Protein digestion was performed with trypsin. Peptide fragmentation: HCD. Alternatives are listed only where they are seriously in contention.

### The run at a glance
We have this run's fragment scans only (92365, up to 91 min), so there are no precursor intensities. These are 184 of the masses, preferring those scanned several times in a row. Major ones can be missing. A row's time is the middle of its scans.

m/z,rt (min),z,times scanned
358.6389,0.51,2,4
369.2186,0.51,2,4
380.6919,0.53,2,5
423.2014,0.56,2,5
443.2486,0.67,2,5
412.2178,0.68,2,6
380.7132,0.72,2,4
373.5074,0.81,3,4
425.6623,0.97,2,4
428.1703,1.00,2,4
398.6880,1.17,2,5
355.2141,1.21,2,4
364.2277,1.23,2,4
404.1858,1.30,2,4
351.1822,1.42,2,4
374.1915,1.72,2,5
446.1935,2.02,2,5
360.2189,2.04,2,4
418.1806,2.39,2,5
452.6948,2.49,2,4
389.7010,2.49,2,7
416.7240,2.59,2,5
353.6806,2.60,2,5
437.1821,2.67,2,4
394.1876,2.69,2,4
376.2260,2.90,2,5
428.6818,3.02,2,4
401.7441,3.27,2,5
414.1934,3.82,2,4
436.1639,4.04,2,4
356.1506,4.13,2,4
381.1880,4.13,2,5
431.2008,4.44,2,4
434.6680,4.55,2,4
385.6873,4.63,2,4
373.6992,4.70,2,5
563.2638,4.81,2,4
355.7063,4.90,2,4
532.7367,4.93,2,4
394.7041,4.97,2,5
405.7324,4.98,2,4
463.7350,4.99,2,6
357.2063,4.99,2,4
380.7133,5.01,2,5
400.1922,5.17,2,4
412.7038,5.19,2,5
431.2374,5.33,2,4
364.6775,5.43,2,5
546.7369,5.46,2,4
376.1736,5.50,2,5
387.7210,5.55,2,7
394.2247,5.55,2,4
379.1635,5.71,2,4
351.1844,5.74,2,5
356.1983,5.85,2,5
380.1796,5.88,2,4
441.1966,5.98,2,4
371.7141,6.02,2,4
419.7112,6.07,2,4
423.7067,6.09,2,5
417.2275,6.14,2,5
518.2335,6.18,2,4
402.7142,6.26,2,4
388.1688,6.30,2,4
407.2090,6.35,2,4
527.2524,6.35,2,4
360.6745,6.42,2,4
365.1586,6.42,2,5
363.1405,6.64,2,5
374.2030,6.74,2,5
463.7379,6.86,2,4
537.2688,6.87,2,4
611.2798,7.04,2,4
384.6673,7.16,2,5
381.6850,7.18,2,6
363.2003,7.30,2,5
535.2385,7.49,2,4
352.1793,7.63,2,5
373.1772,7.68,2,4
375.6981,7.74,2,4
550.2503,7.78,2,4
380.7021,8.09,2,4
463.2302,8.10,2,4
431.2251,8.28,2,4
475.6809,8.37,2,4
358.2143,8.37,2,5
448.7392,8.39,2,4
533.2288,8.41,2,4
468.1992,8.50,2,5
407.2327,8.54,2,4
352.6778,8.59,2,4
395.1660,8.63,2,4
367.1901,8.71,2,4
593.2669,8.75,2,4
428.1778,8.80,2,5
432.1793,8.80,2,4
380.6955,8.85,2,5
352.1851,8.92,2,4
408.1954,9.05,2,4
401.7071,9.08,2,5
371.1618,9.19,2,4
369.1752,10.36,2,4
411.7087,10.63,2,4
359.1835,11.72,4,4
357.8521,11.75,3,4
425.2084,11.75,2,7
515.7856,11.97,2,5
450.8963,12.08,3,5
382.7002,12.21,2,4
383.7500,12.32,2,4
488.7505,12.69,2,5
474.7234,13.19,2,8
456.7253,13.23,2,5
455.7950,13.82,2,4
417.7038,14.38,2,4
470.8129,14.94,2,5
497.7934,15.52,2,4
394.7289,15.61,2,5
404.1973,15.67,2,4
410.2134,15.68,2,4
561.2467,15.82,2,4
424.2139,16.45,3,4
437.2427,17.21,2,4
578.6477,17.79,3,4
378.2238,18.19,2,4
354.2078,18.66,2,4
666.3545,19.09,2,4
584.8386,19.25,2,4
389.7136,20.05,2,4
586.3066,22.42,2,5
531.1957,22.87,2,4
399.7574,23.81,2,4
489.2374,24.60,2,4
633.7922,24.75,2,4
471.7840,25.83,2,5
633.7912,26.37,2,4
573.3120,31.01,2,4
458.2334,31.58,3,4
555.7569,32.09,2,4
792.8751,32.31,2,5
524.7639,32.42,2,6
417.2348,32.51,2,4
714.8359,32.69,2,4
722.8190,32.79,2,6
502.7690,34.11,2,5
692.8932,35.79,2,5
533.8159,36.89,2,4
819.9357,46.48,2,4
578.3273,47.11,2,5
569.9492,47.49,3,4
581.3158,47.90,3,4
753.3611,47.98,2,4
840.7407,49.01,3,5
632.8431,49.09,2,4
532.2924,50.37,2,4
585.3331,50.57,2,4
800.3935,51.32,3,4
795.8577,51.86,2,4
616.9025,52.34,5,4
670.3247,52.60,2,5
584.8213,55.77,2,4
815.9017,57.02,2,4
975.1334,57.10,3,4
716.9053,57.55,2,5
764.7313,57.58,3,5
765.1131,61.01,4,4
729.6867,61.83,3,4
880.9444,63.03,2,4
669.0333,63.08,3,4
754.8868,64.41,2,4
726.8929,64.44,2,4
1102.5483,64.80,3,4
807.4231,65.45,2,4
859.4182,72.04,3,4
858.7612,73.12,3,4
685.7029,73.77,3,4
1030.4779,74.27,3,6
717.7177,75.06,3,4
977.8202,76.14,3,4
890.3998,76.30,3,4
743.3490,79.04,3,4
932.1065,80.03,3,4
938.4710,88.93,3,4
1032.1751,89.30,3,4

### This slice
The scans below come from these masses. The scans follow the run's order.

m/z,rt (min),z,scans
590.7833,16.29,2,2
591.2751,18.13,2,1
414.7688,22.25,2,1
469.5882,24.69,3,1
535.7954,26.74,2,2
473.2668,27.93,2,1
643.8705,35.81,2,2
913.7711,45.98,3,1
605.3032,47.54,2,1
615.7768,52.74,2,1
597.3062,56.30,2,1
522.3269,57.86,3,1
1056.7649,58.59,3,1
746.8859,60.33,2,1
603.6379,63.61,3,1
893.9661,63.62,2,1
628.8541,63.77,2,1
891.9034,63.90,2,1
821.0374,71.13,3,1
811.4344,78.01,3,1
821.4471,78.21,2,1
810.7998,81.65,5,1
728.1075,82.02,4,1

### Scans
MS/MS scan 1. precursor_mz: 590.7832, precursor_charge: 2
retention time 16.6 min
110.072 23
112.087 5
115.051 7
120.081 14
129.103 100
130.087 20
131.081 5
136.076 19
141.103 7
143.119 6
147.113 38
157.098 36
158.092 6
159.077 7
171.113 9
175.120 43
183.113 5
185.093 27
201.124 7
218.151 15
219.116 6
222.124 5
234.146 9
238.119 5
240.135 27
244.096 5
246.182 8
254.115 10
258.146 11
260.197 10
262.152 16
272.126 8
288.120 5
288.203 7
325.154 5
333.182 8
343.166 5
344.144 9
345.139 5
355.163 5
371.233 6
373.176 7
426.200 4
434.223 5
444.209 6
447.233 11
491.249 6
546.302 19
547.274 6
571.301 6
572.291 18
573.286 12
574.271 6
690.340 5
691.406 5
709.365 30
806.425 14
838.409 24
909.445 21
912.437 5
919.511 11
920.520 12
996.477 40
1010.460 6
Peak annotations:
112.087,R-17 immonium
136.076,Y immonium
157.098,a2
158.092,y1-17
175.120,y1
185.093,b2
254.115,b3-18
262.152,y2
272.126,b3
288.120,internal SAE
325.154,b4-18
343.166,b4
447.233,y4
546.302,y5
547.274,y10^2+
709.365,y6
838.409,y7
909.445,y8
996.477,y9
ID: SPSAEYVNASR
Reliability: confident
Also possible: none

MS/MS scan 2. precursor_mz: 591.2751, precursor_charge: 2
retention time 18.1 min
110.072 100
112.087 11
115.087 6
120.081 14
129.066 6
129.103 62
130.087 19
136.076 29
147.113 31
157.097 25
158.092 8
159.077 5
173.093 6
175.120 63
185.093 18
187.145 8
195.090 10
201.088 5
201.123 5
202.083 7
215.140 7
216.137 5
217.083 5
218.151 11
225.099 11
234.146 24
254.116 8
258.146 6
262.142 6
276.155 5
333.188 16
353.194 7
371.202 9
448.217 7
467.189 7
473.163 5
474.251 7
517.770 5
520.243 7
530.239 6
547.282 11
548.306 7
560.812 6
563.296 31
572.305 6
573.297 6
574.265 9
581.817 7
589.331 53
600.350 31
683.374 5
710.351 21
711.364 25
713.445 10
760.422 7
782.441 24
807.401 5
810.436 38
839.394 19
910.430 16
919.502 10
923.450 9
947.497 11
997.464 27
Relative to scan 1, this peptide measures about 0.98 Da heavier. The peaks in common include scan 1's b2 and y1. Moved by the same mass: scan 1's y4 to 448.217, y5 to 547.282, y6 to 710.351, y7 to 839.394, y8 to 910.430.
Peak annotations:
112.087,R-17 immonium
136.076,Y immonium
157.097,a2
158.092,y1-17
175.120,y1
185.093,b2
254.116,b3-18
333.188,y3
448.217,y4
547.282,y5
710.351,y6
839.394,y7
910.430,y8
997.464,y9
ID: SPSAEYVN[+0.9840]ASR
Reliability: confident
Also possible: none

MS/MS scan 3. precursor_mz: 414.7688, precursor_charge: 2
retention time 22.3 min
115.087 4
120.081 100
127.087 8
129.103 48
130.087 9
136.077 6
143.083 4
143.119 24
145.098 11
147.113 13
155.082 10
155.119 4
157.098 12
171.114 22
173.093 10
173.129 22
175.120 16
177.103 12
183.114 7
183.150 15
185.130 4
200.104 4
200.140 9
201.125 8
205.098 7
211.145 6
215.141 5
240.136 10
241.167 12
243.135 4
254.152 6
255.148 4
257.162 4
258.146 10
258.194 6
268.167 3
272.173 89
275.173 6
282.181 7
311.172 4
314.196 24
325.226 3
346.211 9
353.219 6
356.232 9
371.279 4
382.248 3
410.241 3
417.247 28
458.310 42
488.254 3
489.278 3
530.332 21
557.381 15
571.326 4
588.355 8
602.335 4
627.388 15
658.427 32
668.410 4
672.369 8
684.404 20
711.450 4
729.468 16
Peak annotations:
129.103,y1-18
130.087,y1-17
143.119,a2
147.113,y1
171.114,b2
282.181,b3-17
356.232,b4
530.332,y5
658.427,y6
729.468,y7
ID: VAKGQVVK
Reliability: leaning
Also possible: none

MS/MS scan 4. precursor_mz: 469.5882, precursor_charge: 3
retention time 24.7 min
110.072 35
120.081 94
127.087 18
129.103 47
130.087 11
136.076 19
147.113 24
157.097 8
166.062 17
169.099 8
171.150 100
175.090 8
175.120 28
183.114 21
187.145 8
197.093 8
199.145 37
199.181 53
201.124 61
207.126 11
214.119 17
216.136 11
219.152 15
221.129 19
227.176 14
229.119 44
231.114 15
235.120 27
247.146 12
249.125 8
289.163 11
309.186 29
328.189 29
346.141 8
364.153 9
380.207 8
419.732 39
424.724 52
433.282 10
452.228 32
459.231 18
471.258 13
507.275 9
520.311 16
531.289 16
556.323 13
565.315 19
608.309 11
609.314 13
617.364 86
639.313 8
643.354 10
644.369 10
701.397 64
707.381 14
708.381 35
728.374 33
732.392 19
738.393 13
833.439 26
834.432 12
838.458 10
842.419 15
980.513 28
Peak annotations:
120.081,F immonium
129.103,y1-18
130.087,y1-17
147.113,y1
171.150,a2
199.145,b2
309.186,y6^2+
328.189,b3
346.141,internal FTD-18
364.153,internal FTD
433.282,y4
471.258,internal PSASK
520.311,y5
531.289,y10-18^2+
617.364,y6
732.392,y7
833.439,y8
980.513,y9
ID: VVEVFTDPSASKK
Reliability: confident
Also possible: none

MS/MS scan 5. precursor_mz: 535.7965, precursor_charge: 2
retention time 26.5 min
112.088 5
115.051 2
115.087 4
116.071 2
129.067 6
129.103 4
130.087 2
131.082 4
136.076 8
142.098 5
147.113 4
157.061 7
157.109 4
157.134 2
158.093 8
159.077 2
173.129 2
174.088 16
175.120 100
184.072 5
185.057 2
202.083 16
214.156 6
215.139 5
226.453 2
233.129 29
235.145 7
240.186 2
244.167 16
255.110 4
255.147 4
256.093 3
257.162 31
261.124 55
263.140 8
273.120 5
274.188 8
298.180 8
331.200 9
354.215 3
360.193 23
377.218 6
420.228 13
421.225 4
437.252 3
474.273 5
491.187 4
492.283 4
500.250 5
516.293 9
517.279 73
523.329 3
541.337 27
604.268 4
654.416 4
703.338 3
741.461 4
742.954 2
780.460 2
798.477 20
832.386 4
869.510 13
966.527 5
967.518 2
Peak annotations:
129.103,y1-18
130.087,y1-17
147.113,y1
174.088,a2
184.072,b2-18
185.057,b2-17
202.083,b2
244.167,y2
255.110,b3-18
256.093,b3-17
273.120,b3
298.180,internal SLP
331.200,y3
523.329,y5-18
541.337,y5
654.416,y6
741.461,y7
780.460,y8-18
798.477,y8
869.510,y9
ID: NSAGSLPLSPK
Reliability: confident
Also possible: none

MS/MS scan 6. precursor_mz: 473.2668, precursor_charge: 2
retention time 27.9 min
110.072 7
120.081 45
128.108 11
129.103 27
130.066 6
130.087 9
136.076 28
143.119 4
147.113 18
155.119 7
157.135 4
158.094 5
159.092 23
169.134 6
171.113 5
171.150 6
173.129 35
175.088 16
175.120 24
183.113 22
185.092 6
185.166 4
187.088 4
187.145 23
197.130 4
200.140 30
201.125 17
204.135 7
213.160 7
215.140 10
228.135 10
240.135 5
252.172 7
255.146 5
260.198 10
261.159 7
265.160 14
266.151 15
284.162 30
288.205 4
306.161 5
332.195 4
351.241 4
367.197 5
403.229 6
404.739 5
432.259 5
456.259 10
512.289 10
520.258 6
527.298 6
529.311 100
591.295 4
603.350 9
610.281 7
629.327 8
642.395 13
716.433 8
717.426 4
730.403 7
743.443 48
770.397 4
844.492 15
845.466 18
Peak annotations: nothing assigned
ID: not identified

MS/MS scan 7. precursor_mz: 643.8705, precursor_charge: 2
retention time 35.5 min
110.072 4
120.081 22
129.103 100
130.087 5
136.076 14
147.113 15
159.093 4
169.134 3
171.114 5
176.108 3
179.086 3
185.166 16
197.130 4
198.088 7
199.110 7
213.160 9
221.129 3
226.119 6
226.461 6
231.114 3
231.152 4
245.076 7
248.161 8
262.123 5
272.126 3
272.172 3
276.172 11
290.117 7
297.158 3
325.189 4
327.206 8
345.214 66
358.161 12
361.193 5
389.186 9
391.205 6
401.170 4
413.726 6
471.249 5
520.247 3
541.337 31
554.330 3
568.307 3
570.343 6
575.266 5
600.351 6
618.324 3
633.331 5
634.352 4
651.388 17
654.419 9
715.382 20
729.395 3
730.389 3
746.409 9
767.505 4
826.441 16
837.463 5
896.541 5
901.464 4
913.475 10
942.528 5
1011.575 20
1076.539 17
Peak annotations:
120.081,F immonium
129.103,y1-18
130.087,y1-17
147.113,y1
169.134,internal PV-28
171.114,internal PT-28
197.130,internal PV
199.110,internal PT
245.076,internal DE
248.161,y2
276.172,b2
327.206,y3-18
345.214,y3
358.161,internal DEI
391.205,b3
413.726,b7-17^2+
471.249,internal DEII
520.247,b4
541.337,y5
570.343,y10^2+
633.331,b5
654.419,y6
729.395,b6-17
746.409,b6
767.505,y7
826.441,b7-17
896.541,y8
942.528,b8
1011.575,y9
ID: FKDEIIPVPTK
Reliability: confident
Also possible: none

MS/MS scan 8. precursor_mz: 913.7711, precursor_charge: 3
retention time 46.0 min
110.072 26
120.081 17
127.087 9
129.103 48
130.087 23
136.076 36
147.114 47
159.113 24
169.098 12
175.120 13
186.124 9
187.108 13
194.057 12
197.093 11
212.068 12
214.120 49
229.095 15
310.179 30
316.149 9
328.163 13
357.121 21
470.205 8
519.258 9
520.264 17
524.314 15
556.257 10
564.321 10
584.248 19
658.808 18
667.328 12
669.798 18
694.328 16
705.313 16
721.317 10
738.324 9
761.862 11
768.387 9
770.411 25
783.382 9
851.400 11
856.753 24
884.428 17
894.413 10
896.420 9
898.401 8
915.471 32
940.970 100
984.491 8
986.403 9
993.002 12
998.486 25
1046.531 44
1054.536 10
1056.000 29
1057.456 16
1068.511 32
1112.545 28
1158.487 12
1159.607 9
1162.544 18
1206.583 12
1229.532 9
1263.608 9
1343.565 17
Peak annotations:
129.103,y1-18
130.087,y1-17
136.076,Y immonium
147.114,y1
186.124,a2
197.093,b2-17
214.120,b2
229.095,internal NN
310.179,y2
328.163,b3
519.258,y10-17^2+
524.314,y4
770.411,y14^2+
783.382,y7
940.970,y17^2+
998.486,y18^2+
1054.536,y10
1056.000,y19^2+
1112.545,y20^2+
1206.583,y22^2+
1263.608,y23^2+
ID: VNNSTLDDPEDSRIEAVTSGDTLYK
Reliability: confident
Also possible: none

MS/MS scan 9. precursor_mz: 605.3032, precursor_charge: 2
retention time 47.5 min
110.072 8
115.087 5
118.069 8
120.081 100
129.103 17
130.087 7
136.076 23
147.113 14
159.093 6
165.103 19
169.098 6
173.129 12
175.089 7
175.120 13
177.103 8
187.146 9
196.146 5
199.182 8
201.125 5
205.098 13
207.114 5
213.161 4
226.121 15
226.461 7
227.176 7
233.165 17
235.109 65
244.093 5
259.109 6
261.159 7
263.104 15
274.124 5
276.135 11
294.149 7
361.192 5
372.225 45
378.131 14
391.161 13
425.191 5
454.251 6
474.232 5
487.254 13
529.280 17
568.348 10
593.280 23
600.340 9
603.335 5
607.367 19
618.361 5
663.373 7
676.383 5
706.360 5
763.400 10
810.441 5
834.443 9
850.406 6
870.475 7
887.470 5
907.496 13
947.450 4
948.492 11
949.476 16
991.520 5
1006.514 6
Peak annotations:
120.081,F immonium
129.103,y1-18
130.087,y1-17
147.113,y1
259.109,b2-17
276.135,b2
294.149,y2
361.192,y3-64
391.161,b3
425.191,y3
529.280,y5-64
593.280,y5
706.360,y6
870.475,y8-64
ID: FQDLLPAMM[+15.9949]K
Reliability: fairly confident
Also possible: FQDLLPAM[+15.9949]MK - doubtful

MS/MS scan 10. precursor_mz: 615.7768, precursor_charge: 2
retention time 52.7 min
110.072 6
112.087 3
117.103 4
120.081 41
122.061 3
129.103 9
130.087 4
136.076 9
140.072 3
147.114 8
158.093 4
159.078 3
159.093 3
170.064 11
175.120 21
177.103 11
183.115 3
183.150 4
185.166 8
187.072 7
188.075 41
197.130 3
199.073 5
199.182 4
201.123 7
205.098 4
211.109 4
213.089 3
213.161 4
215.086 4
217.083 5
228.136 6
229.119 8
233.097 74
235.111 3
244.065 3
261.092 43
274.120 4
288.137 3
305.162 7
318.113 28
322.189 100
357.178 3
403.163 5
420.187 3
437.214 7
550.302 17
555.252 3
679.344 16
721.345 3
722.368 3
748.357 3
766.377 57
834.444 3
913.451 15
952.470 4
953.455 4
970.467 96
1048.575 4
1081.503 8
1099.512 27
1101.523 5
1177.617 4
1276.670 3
Peak annotations:
112.087,R-17 immonium
120.081,F immonium
158.093,y1-17
159.078,internal EG-28
175.120,y1
177.103,internal GF-28
187.072,internal EG
199.073,internal SE-18
201.123,internal LD-28
205.098,internal GF
217.083,internal SE
229.119,internal LD
233.097,a2
261.092,b2
305.162,y2-17
318.113,b3
322.189,y2
420.187,y3-17
437.214,y3
550.302,y4
679.344,y5
766.377,y6
913.451,y7
970.467,y8
1081.503,y9-18
1099.512,y9
ID: MEGFSELDFR
Reliability: confident
Also possible: none
Further peaks fit a co-eluting peptide: VQEVIVETLLGKEEMK (3+, m/z 615.67): y1 147.114, b2 228.136, b3 357.178, y7 834.444, y9 1048.575, y10 1177.617

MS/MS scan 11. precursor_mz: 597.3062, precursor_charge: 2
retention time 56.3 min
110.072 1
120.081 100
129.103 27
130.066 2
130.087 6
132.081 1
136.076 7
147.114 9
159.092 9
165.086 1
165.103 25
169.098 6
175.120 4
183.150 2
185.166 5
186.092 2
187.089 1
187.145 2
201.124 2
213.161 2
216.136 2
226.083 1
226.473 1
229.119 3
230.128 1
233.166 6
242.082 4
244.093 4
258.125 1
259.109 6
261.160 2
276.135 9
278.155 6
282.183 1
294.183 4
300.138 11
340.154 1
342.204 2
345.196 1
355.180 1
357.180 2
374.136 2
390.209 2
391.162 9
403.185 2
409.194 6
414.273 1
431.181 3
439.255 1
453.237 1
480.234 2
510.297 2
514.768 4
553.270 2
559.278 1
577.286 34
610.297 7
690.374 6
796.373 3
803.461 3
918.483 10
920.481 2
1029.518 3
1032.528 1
Against scan 9, this peptide measures about 15.99 Da lighter. Recurring here: scan 9's b2, b3 and y1. Moved by the same mass: that scan's y2 to 278.155, y3 to 409.194, y5 to 577.286, y6 to 690.374.
Peak annotations:
120.081,F immonium
129.103,y1-18
130.087,y1-17
147.114,y1
169.098,internal PA
201.124,internal DL-28
229.119,internal DL
244.093,internal QD
258.125,b2-18
259.109,b2-17
276.135,b2
278.155,y2
282.183,internal LPA
300.138,internal PAM
342.204,internal DLL
357.180,internal QDL
374.136,b3-17
391.162,b3
409.194,y3
431.181,internal PAMM
439.255,internal DLLP
480.234,y4
514.768,y9-18^2+
577.286,y5
690.374,y6
803.461,y7
918.483,y8
1029.518,y9-17
ID: FQDLLPAMMK
Reliability: confident
Also possible: none

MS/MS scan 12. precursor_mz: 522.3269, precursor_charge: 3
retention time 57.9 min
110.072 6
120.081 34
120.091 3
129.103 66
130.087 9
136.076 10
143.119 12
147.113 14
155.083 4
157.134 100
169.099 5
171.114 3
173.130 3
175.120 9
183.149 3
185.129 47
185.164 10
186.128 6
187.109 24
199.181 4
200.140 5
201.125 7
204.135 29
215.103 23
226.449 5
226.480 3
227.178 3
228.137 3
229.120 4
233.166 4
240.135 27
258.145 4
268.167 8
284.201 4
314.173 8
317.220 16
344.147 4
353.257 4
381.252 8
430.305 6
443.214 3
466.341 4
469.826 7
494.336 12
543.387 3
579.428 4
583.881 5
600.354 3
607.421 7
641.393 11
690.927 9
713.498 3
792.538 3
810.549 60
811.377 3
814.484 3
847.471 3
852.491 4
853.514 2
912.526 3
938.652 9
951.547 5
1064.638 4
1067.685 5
Peak annotations:
129.103,y1-18
130.087,y1-17
143.119,internal GL-28
147.113,y1
155.083,internal PG
157.134,a2
171.114,internal GL
185.129,b2
187.109,y2-17
199.181,internal LL-28
201.125,internal VE-28
204.135,y2
215.103,internal VD
227.178,internal LL
229.120,internal VE
240.135,internal EK-18
258.145,internal EK
268.167,internal PGL
284.201,b3
314.173,internal VDV
317.220,y3
344.147,internal DVE
381.252,internal PGLL
430.305,y4
443.214,internal VDVE
469.826,y9^2+
494.336,internal PGLLL
543.387,y5
583.881,y11^2+
607.421,internal PGLLLL
641.393,y12^2+
690.927,y13^2+
713.498,y7
810.549,y8
852.491,b8
938.652,y9
1067.685,y10
ID: ALVDVEKPGLLLLGK
Reliability: confident
Also possible: none

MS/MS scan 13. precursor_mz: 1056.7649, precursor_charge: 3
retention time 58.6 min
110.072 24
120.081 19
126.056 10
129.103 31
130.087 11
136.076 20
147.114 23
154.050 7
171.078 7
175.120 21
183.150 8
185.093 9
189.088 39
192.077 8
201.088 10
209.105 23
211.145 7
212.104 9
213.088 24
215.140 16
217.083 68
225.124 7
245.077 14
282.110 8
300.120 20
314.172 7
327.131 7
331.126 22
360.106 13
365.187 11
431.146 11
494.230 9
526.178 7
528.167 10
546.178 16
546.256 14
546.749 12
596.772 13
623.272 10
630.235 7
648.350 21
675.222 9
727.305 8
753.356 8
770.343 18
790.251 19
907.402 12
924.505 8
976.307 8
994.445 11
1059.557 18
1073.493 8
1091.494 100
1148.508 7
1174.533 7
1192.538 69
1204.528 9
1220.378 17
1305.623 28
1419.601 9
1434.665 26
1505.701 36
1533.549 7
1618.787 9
Peak annotations:
110.072,H immonium
120.081,F immonium
129.103,y1-18
130.087,y1-17
147.114,y1
185.093,internal PS
189.088,a2
201.088,internal AE
212.104,internal NP
213.088,internal PD
215.140,internal IT
217.083,b2
245.077,internal DE
282.110,internal PDS-18
300.120,internal PDS
314.172,internal EIA
327.131,internal NPD
331.126,b3
360.106,internal DED
365.187,y3
431.146,internal DEDA
494.230,y4
526.178,b5-17
596.772,y10^2+
623.272,y5
630.235,b6
727.305,internal PSHFEE
753.356,y13^2+
770.343,y6
907.402,y7
994.445,y8
1091.494,y9
1174.533,y10-18
1192.538,y10
1305.623,y11
1419.601,y25^2+
1434.665,y12
1505.701,y13
1618.787,y14
ID: SENPDSMDEDADDEIAEITPSHFEESMK
Reliability: confident
Also possible: none

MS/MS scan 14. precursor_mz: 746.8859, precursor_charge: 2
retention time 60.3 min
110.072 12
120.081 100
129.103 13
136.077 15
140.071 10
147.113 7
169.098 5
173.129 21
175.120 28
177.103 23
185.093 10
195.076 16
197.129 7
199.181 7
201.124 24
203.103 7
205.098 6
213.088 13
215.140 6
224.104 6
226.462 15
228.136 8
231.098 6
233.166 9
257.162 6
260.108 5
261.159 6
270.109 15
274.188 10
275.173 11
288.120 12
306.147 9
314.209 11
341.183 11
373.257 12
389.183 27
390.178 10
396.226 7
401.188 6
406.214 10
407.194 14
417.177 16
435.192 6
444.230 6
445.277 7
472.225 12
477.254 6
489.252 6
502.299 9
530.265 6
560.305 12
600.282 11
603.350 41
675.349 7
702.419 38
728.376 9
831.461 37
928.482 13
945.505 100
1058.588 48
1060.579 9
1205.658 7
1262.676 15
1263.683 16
Peak annotations:
120.081,F immonium
173.129,internal VT-28
175.120,y1
177.103,internal GF-28
201.124,internal VT
203.103,a2
205.098,internal GF
213.088,b2-18
228.136,internal LN
231.098,b2
233.166,internal FL-28
257.162,y2-17
261.159,internal FL
270.109,b3-18
274.188,y2
288.120,b3
306.147,internal TGF
373.257,y3
407.194,a4
417.177,b4-18
435.192,b4
502.299,y4
530.265,b5-18
603.350,y5
702.419,y6
831.461,y7
928.482,y8-17
945.505,y8
1058.588,y9
1205.658,y10
1262.676,y11
1263.683,y11 isotope
ID: ETGFLNEVTEVVR
Reliability: confident
Also possible: none

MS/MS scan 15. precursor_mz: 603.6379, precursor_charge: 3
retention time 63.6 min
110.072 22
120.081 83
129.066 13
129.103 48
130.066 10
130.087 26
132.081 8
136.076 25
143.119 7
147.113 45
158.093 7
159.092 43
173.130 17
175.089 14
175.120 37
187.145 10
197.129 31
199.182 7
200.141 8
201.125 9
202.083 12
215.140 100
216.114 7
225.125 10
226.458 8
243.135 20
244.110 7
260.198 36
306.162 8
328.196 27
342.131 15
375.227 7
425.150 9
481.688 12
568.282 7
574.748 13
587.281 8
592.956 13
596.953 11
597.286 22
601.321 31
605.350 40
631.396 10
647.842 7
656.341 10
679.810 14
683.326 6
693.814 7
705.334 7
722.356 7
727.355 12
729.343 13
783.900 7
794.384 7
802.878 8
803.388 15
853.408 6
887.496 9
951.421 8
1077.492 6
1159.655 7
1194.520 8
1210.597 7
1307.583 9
Peak annotations:
129.103,y1-18
130.087,y1-17
147.113,y1
159.092,W immonium
215.140,a2
225.125,b2-18
243.135,b2
260.198,y2
375.227,y3
597.286,y11-17^2+
727.355,y13^2+
783.900,y14^2+
1210.597,y11
ID: EILGWSATTNLPEDLK + a sodium ion in place of a proton (+21.982 Da) (site open)
Reliability: tentative
Also possible: none

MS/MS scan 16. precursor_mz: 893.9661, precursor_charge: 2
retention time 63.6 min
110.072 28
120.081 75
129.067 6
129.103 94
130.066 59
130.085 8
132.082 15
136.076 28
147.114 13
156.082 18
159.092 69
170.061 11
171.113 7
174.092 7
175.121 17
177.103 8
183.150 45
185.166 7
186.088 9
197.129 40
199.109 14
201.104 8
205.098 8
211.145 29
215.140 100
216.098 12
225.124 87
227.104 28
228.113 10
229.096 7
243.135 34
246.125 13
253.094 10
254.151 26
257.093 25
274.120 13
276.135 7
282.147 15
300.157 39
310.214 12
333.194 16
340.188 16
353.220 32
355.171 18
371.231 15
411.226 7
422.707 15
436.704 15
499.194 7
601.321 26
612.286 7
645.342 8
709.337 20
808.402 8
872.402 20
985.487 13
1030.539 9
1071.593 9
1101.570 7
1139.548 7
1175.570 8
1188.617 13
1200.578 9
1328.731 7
Peak annotations:
129.103,y1-18
130.085,y1-17
147.114,y1
159.092,W immonium
215.140,a2
225.124,b2-18
243.135,b2
340.188,internal LPE
601.321,y5
1030.539,y9
1188.617,y11
ID: EILGWSATTNLPEDLK
Reliability: fairly confident
Also possible: none

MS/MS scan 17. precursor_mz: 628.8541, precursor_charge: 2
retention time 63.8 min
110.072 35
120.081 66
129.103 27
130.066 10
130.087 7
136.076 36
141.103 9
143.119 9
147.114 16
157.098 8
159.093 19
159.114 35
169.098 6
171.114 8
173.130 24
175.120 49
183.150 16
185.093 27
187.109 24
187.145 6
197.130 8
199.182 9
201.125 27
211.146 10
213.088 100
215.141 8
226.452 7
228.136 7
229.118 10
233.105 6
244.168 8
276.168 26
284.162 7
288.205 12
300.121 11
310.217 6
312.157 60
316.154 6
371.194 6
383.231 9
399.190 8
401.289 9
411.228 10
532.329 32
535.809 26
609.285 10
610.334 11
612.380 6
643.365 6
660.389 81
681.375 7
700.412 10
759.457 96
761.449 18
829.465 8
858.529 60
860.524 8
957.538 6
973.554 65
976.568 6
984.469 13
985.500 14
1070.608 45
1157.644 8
Peak annotations:
157.098,internal SP-28
159.114,a2
169.098,b2-18
175.120,y1
185.093,internal SP
187.109,b2
213.088,internal PD
228.136,internal VQ
284.162,b3
288.205,y2
300.121,internal SPD
312.157,internal PDV
371.194,a4
399.190,b4
401.289,y3
411.228,internal PDVV
532.329,y4
535.809,y9^2+
643.365,y5-17
660.389,y5
759.457,y6
858.529,y7
973.554,y8
1070.608,y9
1157.644,y10
ID: VSPDVVQMLLR
Reliability: confident
Also possible: none

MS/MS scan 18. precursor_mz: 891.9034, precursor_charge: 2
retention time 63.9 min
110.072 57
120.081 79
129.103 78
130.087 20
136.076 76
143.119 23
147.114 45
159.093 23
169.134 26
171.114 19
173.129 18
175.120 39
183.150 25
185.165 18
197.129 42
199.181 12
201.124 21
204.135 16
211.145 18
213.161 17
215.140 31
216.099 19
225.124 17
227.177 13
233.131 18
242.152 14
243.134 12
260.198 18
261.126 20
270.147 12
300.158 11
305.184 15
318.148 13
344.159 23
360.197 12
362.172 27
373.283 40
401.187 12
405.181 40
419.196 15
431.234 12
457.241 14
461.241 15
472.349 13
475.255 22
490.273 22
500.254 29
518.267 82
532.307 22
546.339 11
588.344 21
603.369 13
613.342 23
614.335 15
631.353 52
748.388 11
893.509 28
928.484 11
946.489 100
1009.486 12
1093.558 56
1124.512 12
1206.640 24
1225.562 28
Peak annotations:
159.093,W immonium
175.120,y1
216.099,b2
1009.486,y8
1124.512,y9
1225.562,y10
ID: NTNDITDTWESMISR
Reliability: fairly confident
Also possible: none

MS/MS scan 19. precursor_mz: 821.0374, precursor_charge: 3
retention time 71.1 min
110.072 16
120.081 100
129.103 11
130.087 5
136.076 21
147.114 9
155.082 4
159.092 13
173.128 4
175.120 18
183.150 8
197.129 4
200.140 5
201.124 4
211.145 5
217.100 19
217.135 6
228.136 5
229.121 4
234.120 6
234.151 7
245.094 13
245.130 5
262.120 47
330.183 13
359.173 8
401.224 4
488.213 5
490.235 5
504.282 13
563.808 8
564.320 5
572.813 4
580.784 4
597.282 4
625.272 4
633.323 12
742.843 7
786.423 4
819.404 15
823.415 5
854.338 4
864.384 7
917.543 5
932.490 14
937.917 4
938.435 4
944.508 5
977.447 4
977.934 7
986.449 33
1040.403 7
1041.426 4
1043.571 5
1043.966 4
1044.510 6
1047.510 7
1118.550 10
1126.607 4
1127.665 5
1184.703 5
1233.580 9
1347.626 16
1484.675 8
Peak annotations:
110.072,H immonium
120.081,F immonium
159.092,W immonium
173.128,internal SL-28
175.120,y1
200.140,internal NL-28
201.124,internal SL
217.135,internal PF-28
228.136,internal NL
229.121,internal LD
234.120,a2
245.094,b2-17
245.130,internal PF
262.120,b2
359.173,internal PFN
488.213,internal PFNE
490.235,b4
504.282,y4
625.272,internal PFNEH
633.323,y5
742.843,y12^2+
819.404,y6
864.384,y14^2+
932.490,y7
937.917,y15^2+
977.447,b8
977.934,y16-17^2+
986.449,y16^2+
1043.966,y17^2+
1047.510,y8
1118.550,y9
1233.580,y10
1347.626,y11
1484.675,y12
ID: FNLDPFNEHNDADLWESLER
Reliability: confident
Also possible: none

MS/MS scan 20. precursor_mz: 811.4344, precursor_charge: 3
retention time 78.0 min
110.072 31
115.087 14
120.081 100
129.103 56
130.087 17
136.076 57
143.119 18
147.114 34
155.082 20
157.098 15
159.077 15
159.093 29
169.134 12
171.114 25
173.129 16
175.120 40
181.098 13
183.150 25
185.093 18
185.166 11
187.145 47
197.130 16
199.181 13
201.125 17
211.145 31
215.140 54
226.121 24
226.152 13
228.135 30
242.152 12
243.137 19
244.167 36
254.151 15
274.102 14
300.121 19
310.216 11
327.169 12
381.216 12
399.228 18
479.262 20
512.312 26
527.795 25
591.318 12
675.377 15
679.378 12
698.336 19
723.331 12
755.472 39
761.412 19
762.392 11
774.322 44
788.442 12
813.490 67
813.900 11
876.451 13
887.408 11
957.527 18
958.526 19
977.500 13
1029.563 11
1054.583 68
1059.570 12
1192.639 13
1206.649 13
Peak annotations:
129.103,y1-18
130.087,y1-17
136.076,Y immonium
147.114,y1
187.145,a2
197.130,b2-18
215.140,b2
244.167,y2
274.102,internal SAD
300.121,internal PSD
310.216,b3-18
399.228,internal PSTL
512.312,b5-18
527.795,y10^2+
675.377,b6-18
755.472,y7
957.527,y9
958.526,y9 isotope
1054.583,y10
ID: TLITTYLEASADVPSDPSTLLPK
Reliability: fairly confident
Also possible: none

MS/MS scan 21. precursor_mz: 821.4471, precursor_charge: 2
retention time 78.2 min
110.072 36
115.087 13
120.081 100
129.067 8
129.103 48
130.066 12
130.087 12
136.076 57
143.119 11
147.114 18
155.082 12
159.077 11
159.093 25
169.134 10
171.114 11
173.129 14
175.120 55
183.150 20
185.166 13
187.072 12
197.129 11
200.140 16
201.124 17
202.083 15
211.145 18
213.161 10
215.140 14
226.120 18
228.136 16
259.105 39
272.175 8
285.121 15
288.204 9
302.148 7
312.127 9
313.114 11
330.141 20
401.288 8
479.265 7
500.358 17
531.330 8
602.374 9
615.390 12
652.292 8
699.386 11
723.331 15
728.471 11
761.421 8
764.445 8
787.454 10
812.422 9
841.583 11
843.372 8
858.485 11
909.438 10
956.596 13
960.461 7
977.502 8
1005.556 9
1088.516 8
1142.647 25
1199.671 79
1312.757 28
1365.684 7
Peak annotations:
175.120,y1
202.083,b2
228.136,internal LGG
259.105,b3
288.204,y2
302.148,a4
313.114,b4-17
330.141,b4
401.288,y3
500.358,y4
615.390,y5
728.471,y6
1142.647,y10
1199.671,y11
1312.757,y12
ID: SNGALGGEDLIDVLLR
Reliability: confident
Also possible: none

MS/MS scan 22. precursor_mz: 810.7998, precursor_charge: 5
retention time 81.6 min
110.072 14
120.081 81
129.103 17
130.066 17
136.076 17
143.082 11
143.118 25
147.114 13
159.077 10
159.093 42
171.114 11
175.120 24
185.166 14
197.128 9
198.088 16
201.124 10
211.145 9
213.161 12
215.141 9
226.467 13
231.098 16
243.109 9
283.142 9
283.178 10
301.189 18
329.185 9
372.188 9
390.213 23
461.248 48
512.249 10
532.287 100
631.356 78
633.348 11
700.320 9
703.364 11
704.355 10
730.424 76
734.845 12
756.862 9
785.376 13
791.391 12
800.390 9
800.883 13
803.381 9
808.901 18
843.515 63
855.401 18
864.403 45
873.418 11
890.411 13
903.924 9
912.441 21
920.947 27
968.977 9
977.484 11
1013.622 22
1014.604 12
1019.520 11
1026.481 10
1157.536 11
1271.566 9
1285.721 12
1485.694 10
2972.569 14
Peak annotations:
120.081,F immonium
143.082,internal AA
143.118,internal GI-28
159.077,b2
171.114,internal GI
175.120,y1
185.166,internal IV-28
197.128,internal TL-18
198.088,b3-18
213.161,internal IV
215.141,internal TL
231.098,internal TE
243.109,internal NQ
301.189,a4
329.185,b4
390.213,y3
461.248,y4
532.287,y5
631.356,y6
730.424,y7
734.845,b15-17^2+
843.515,y8
855.401,b17-18^2+
864.403,b17^2+
912.441,b18-17^2+
920.947,b18^2+
968.977,b19-17^2+
977.484,b19^2+
1013.622,y10
1271.566,b13
1285.721,y13
1485.694,b15
ID: GTGIGGGNDEREQTLNQLLTEMDGFEGNTGIIVVAATNR with an M+2 precursor
Reliability: fairly confident
Also possible: none

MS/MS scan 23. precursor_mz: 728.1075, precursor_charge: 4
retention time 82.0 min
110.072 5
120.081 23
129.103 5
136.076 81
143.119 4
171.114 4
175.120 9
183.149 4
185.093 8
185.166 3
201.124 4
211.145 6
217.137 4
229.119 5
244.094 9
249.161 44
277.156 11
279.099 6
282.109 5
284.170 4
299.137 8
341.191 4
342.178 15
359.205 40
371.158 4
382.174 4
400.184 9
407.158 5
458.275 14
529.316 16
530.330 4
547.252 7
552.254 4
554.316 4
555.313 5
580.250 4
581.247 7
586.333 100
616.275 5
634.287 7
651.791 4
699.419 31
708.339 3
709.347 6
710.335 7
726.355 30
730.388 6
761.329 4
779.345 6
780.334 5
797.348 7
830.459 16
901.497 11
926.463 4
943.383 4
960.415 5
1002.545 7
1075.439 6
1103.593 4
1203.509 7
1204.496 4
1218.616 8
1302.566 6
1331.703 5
Peak annotations:
120.081,F immonium
136.076,Y immonium
143.119,internal LG-28
171.114,internal LG
175.120,y1
183.149,internal IP-28
185.093,internal PS
201.124,internal LD-28
211.145,internal IP
229.119,internal LD
244.094,internal DQ
249.161,a2
277.156,b2
279.099,internal YD
299.137,internal PSN
341.191,y3-18
342.178,y3-17
359.205,y3
400.184,internal PSNT
407.158,internal YDQ
458.275,y4
529.316,y5
547.252,internal PSNTF
586.333,y6
634.287,internal PSNTFS
699.419,y7
830.459,y8
901.497,y9
1002.545,y10
1103.593,y11
1218.616,y12
1331.703,y13
ID: YIPSNTFSYYDQVLDTTAMLGAVPSR
Reliability: confident
Also possible: none

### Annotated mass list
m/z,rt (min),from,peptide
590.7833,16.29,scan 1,SPSAEYVNASR
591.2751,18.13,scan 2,SPSAEYVN[+0.9840]ASR
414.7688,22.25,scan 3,VAKGQVVK (uncertain)
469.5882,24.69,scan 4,VVEVFTDPSASKK
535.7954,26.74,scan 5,NSAGSLPLSPK
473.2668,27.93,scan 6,unassigned
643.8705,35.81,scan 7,FKDEIIPVPTK
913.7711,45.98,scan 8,VNNSTLDDPEDSRIEAVTSGDTLYK
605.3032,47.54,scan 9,FQDLLPAMM[+15.9949]K (site uncertain)
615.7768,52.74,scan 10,MEGFSELDFR
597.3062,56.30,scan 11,FQDLLPAMMK
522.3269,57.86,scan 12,ALVDVEKPGLLLLGK
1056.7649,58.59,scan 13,SENPDSMDEDADDEIAEITPSHFEESMK
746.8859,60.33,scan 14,ETGFLNEVTEVVR
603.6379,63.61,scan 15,"EILGWSATTNLPEDLK, carrying a sodium ion in place of a proton (+21.982 Da) at an undetermined site (only a guess)"
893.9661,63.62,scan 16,EILGWSATTNLPEDLK
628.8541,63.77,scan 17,VSPDVVQMLLR
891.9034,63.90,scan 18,NTNDITDTWESMISR
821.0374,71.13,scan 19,FNLDPFNEHNDADLWESLER
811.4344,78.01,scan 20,TLITTYLEASADVPSDPSTLLPK
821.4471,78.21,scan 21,SNGALGGEDLIDVLLR
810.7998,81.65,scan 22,GTGIGGGNDEREQTLNQLLTEMDGFEGNTGIIVVAATNR with an M+2 precursor
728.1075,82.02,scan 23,YIPSNTFSYYDQVLDTTAMLGAVPSR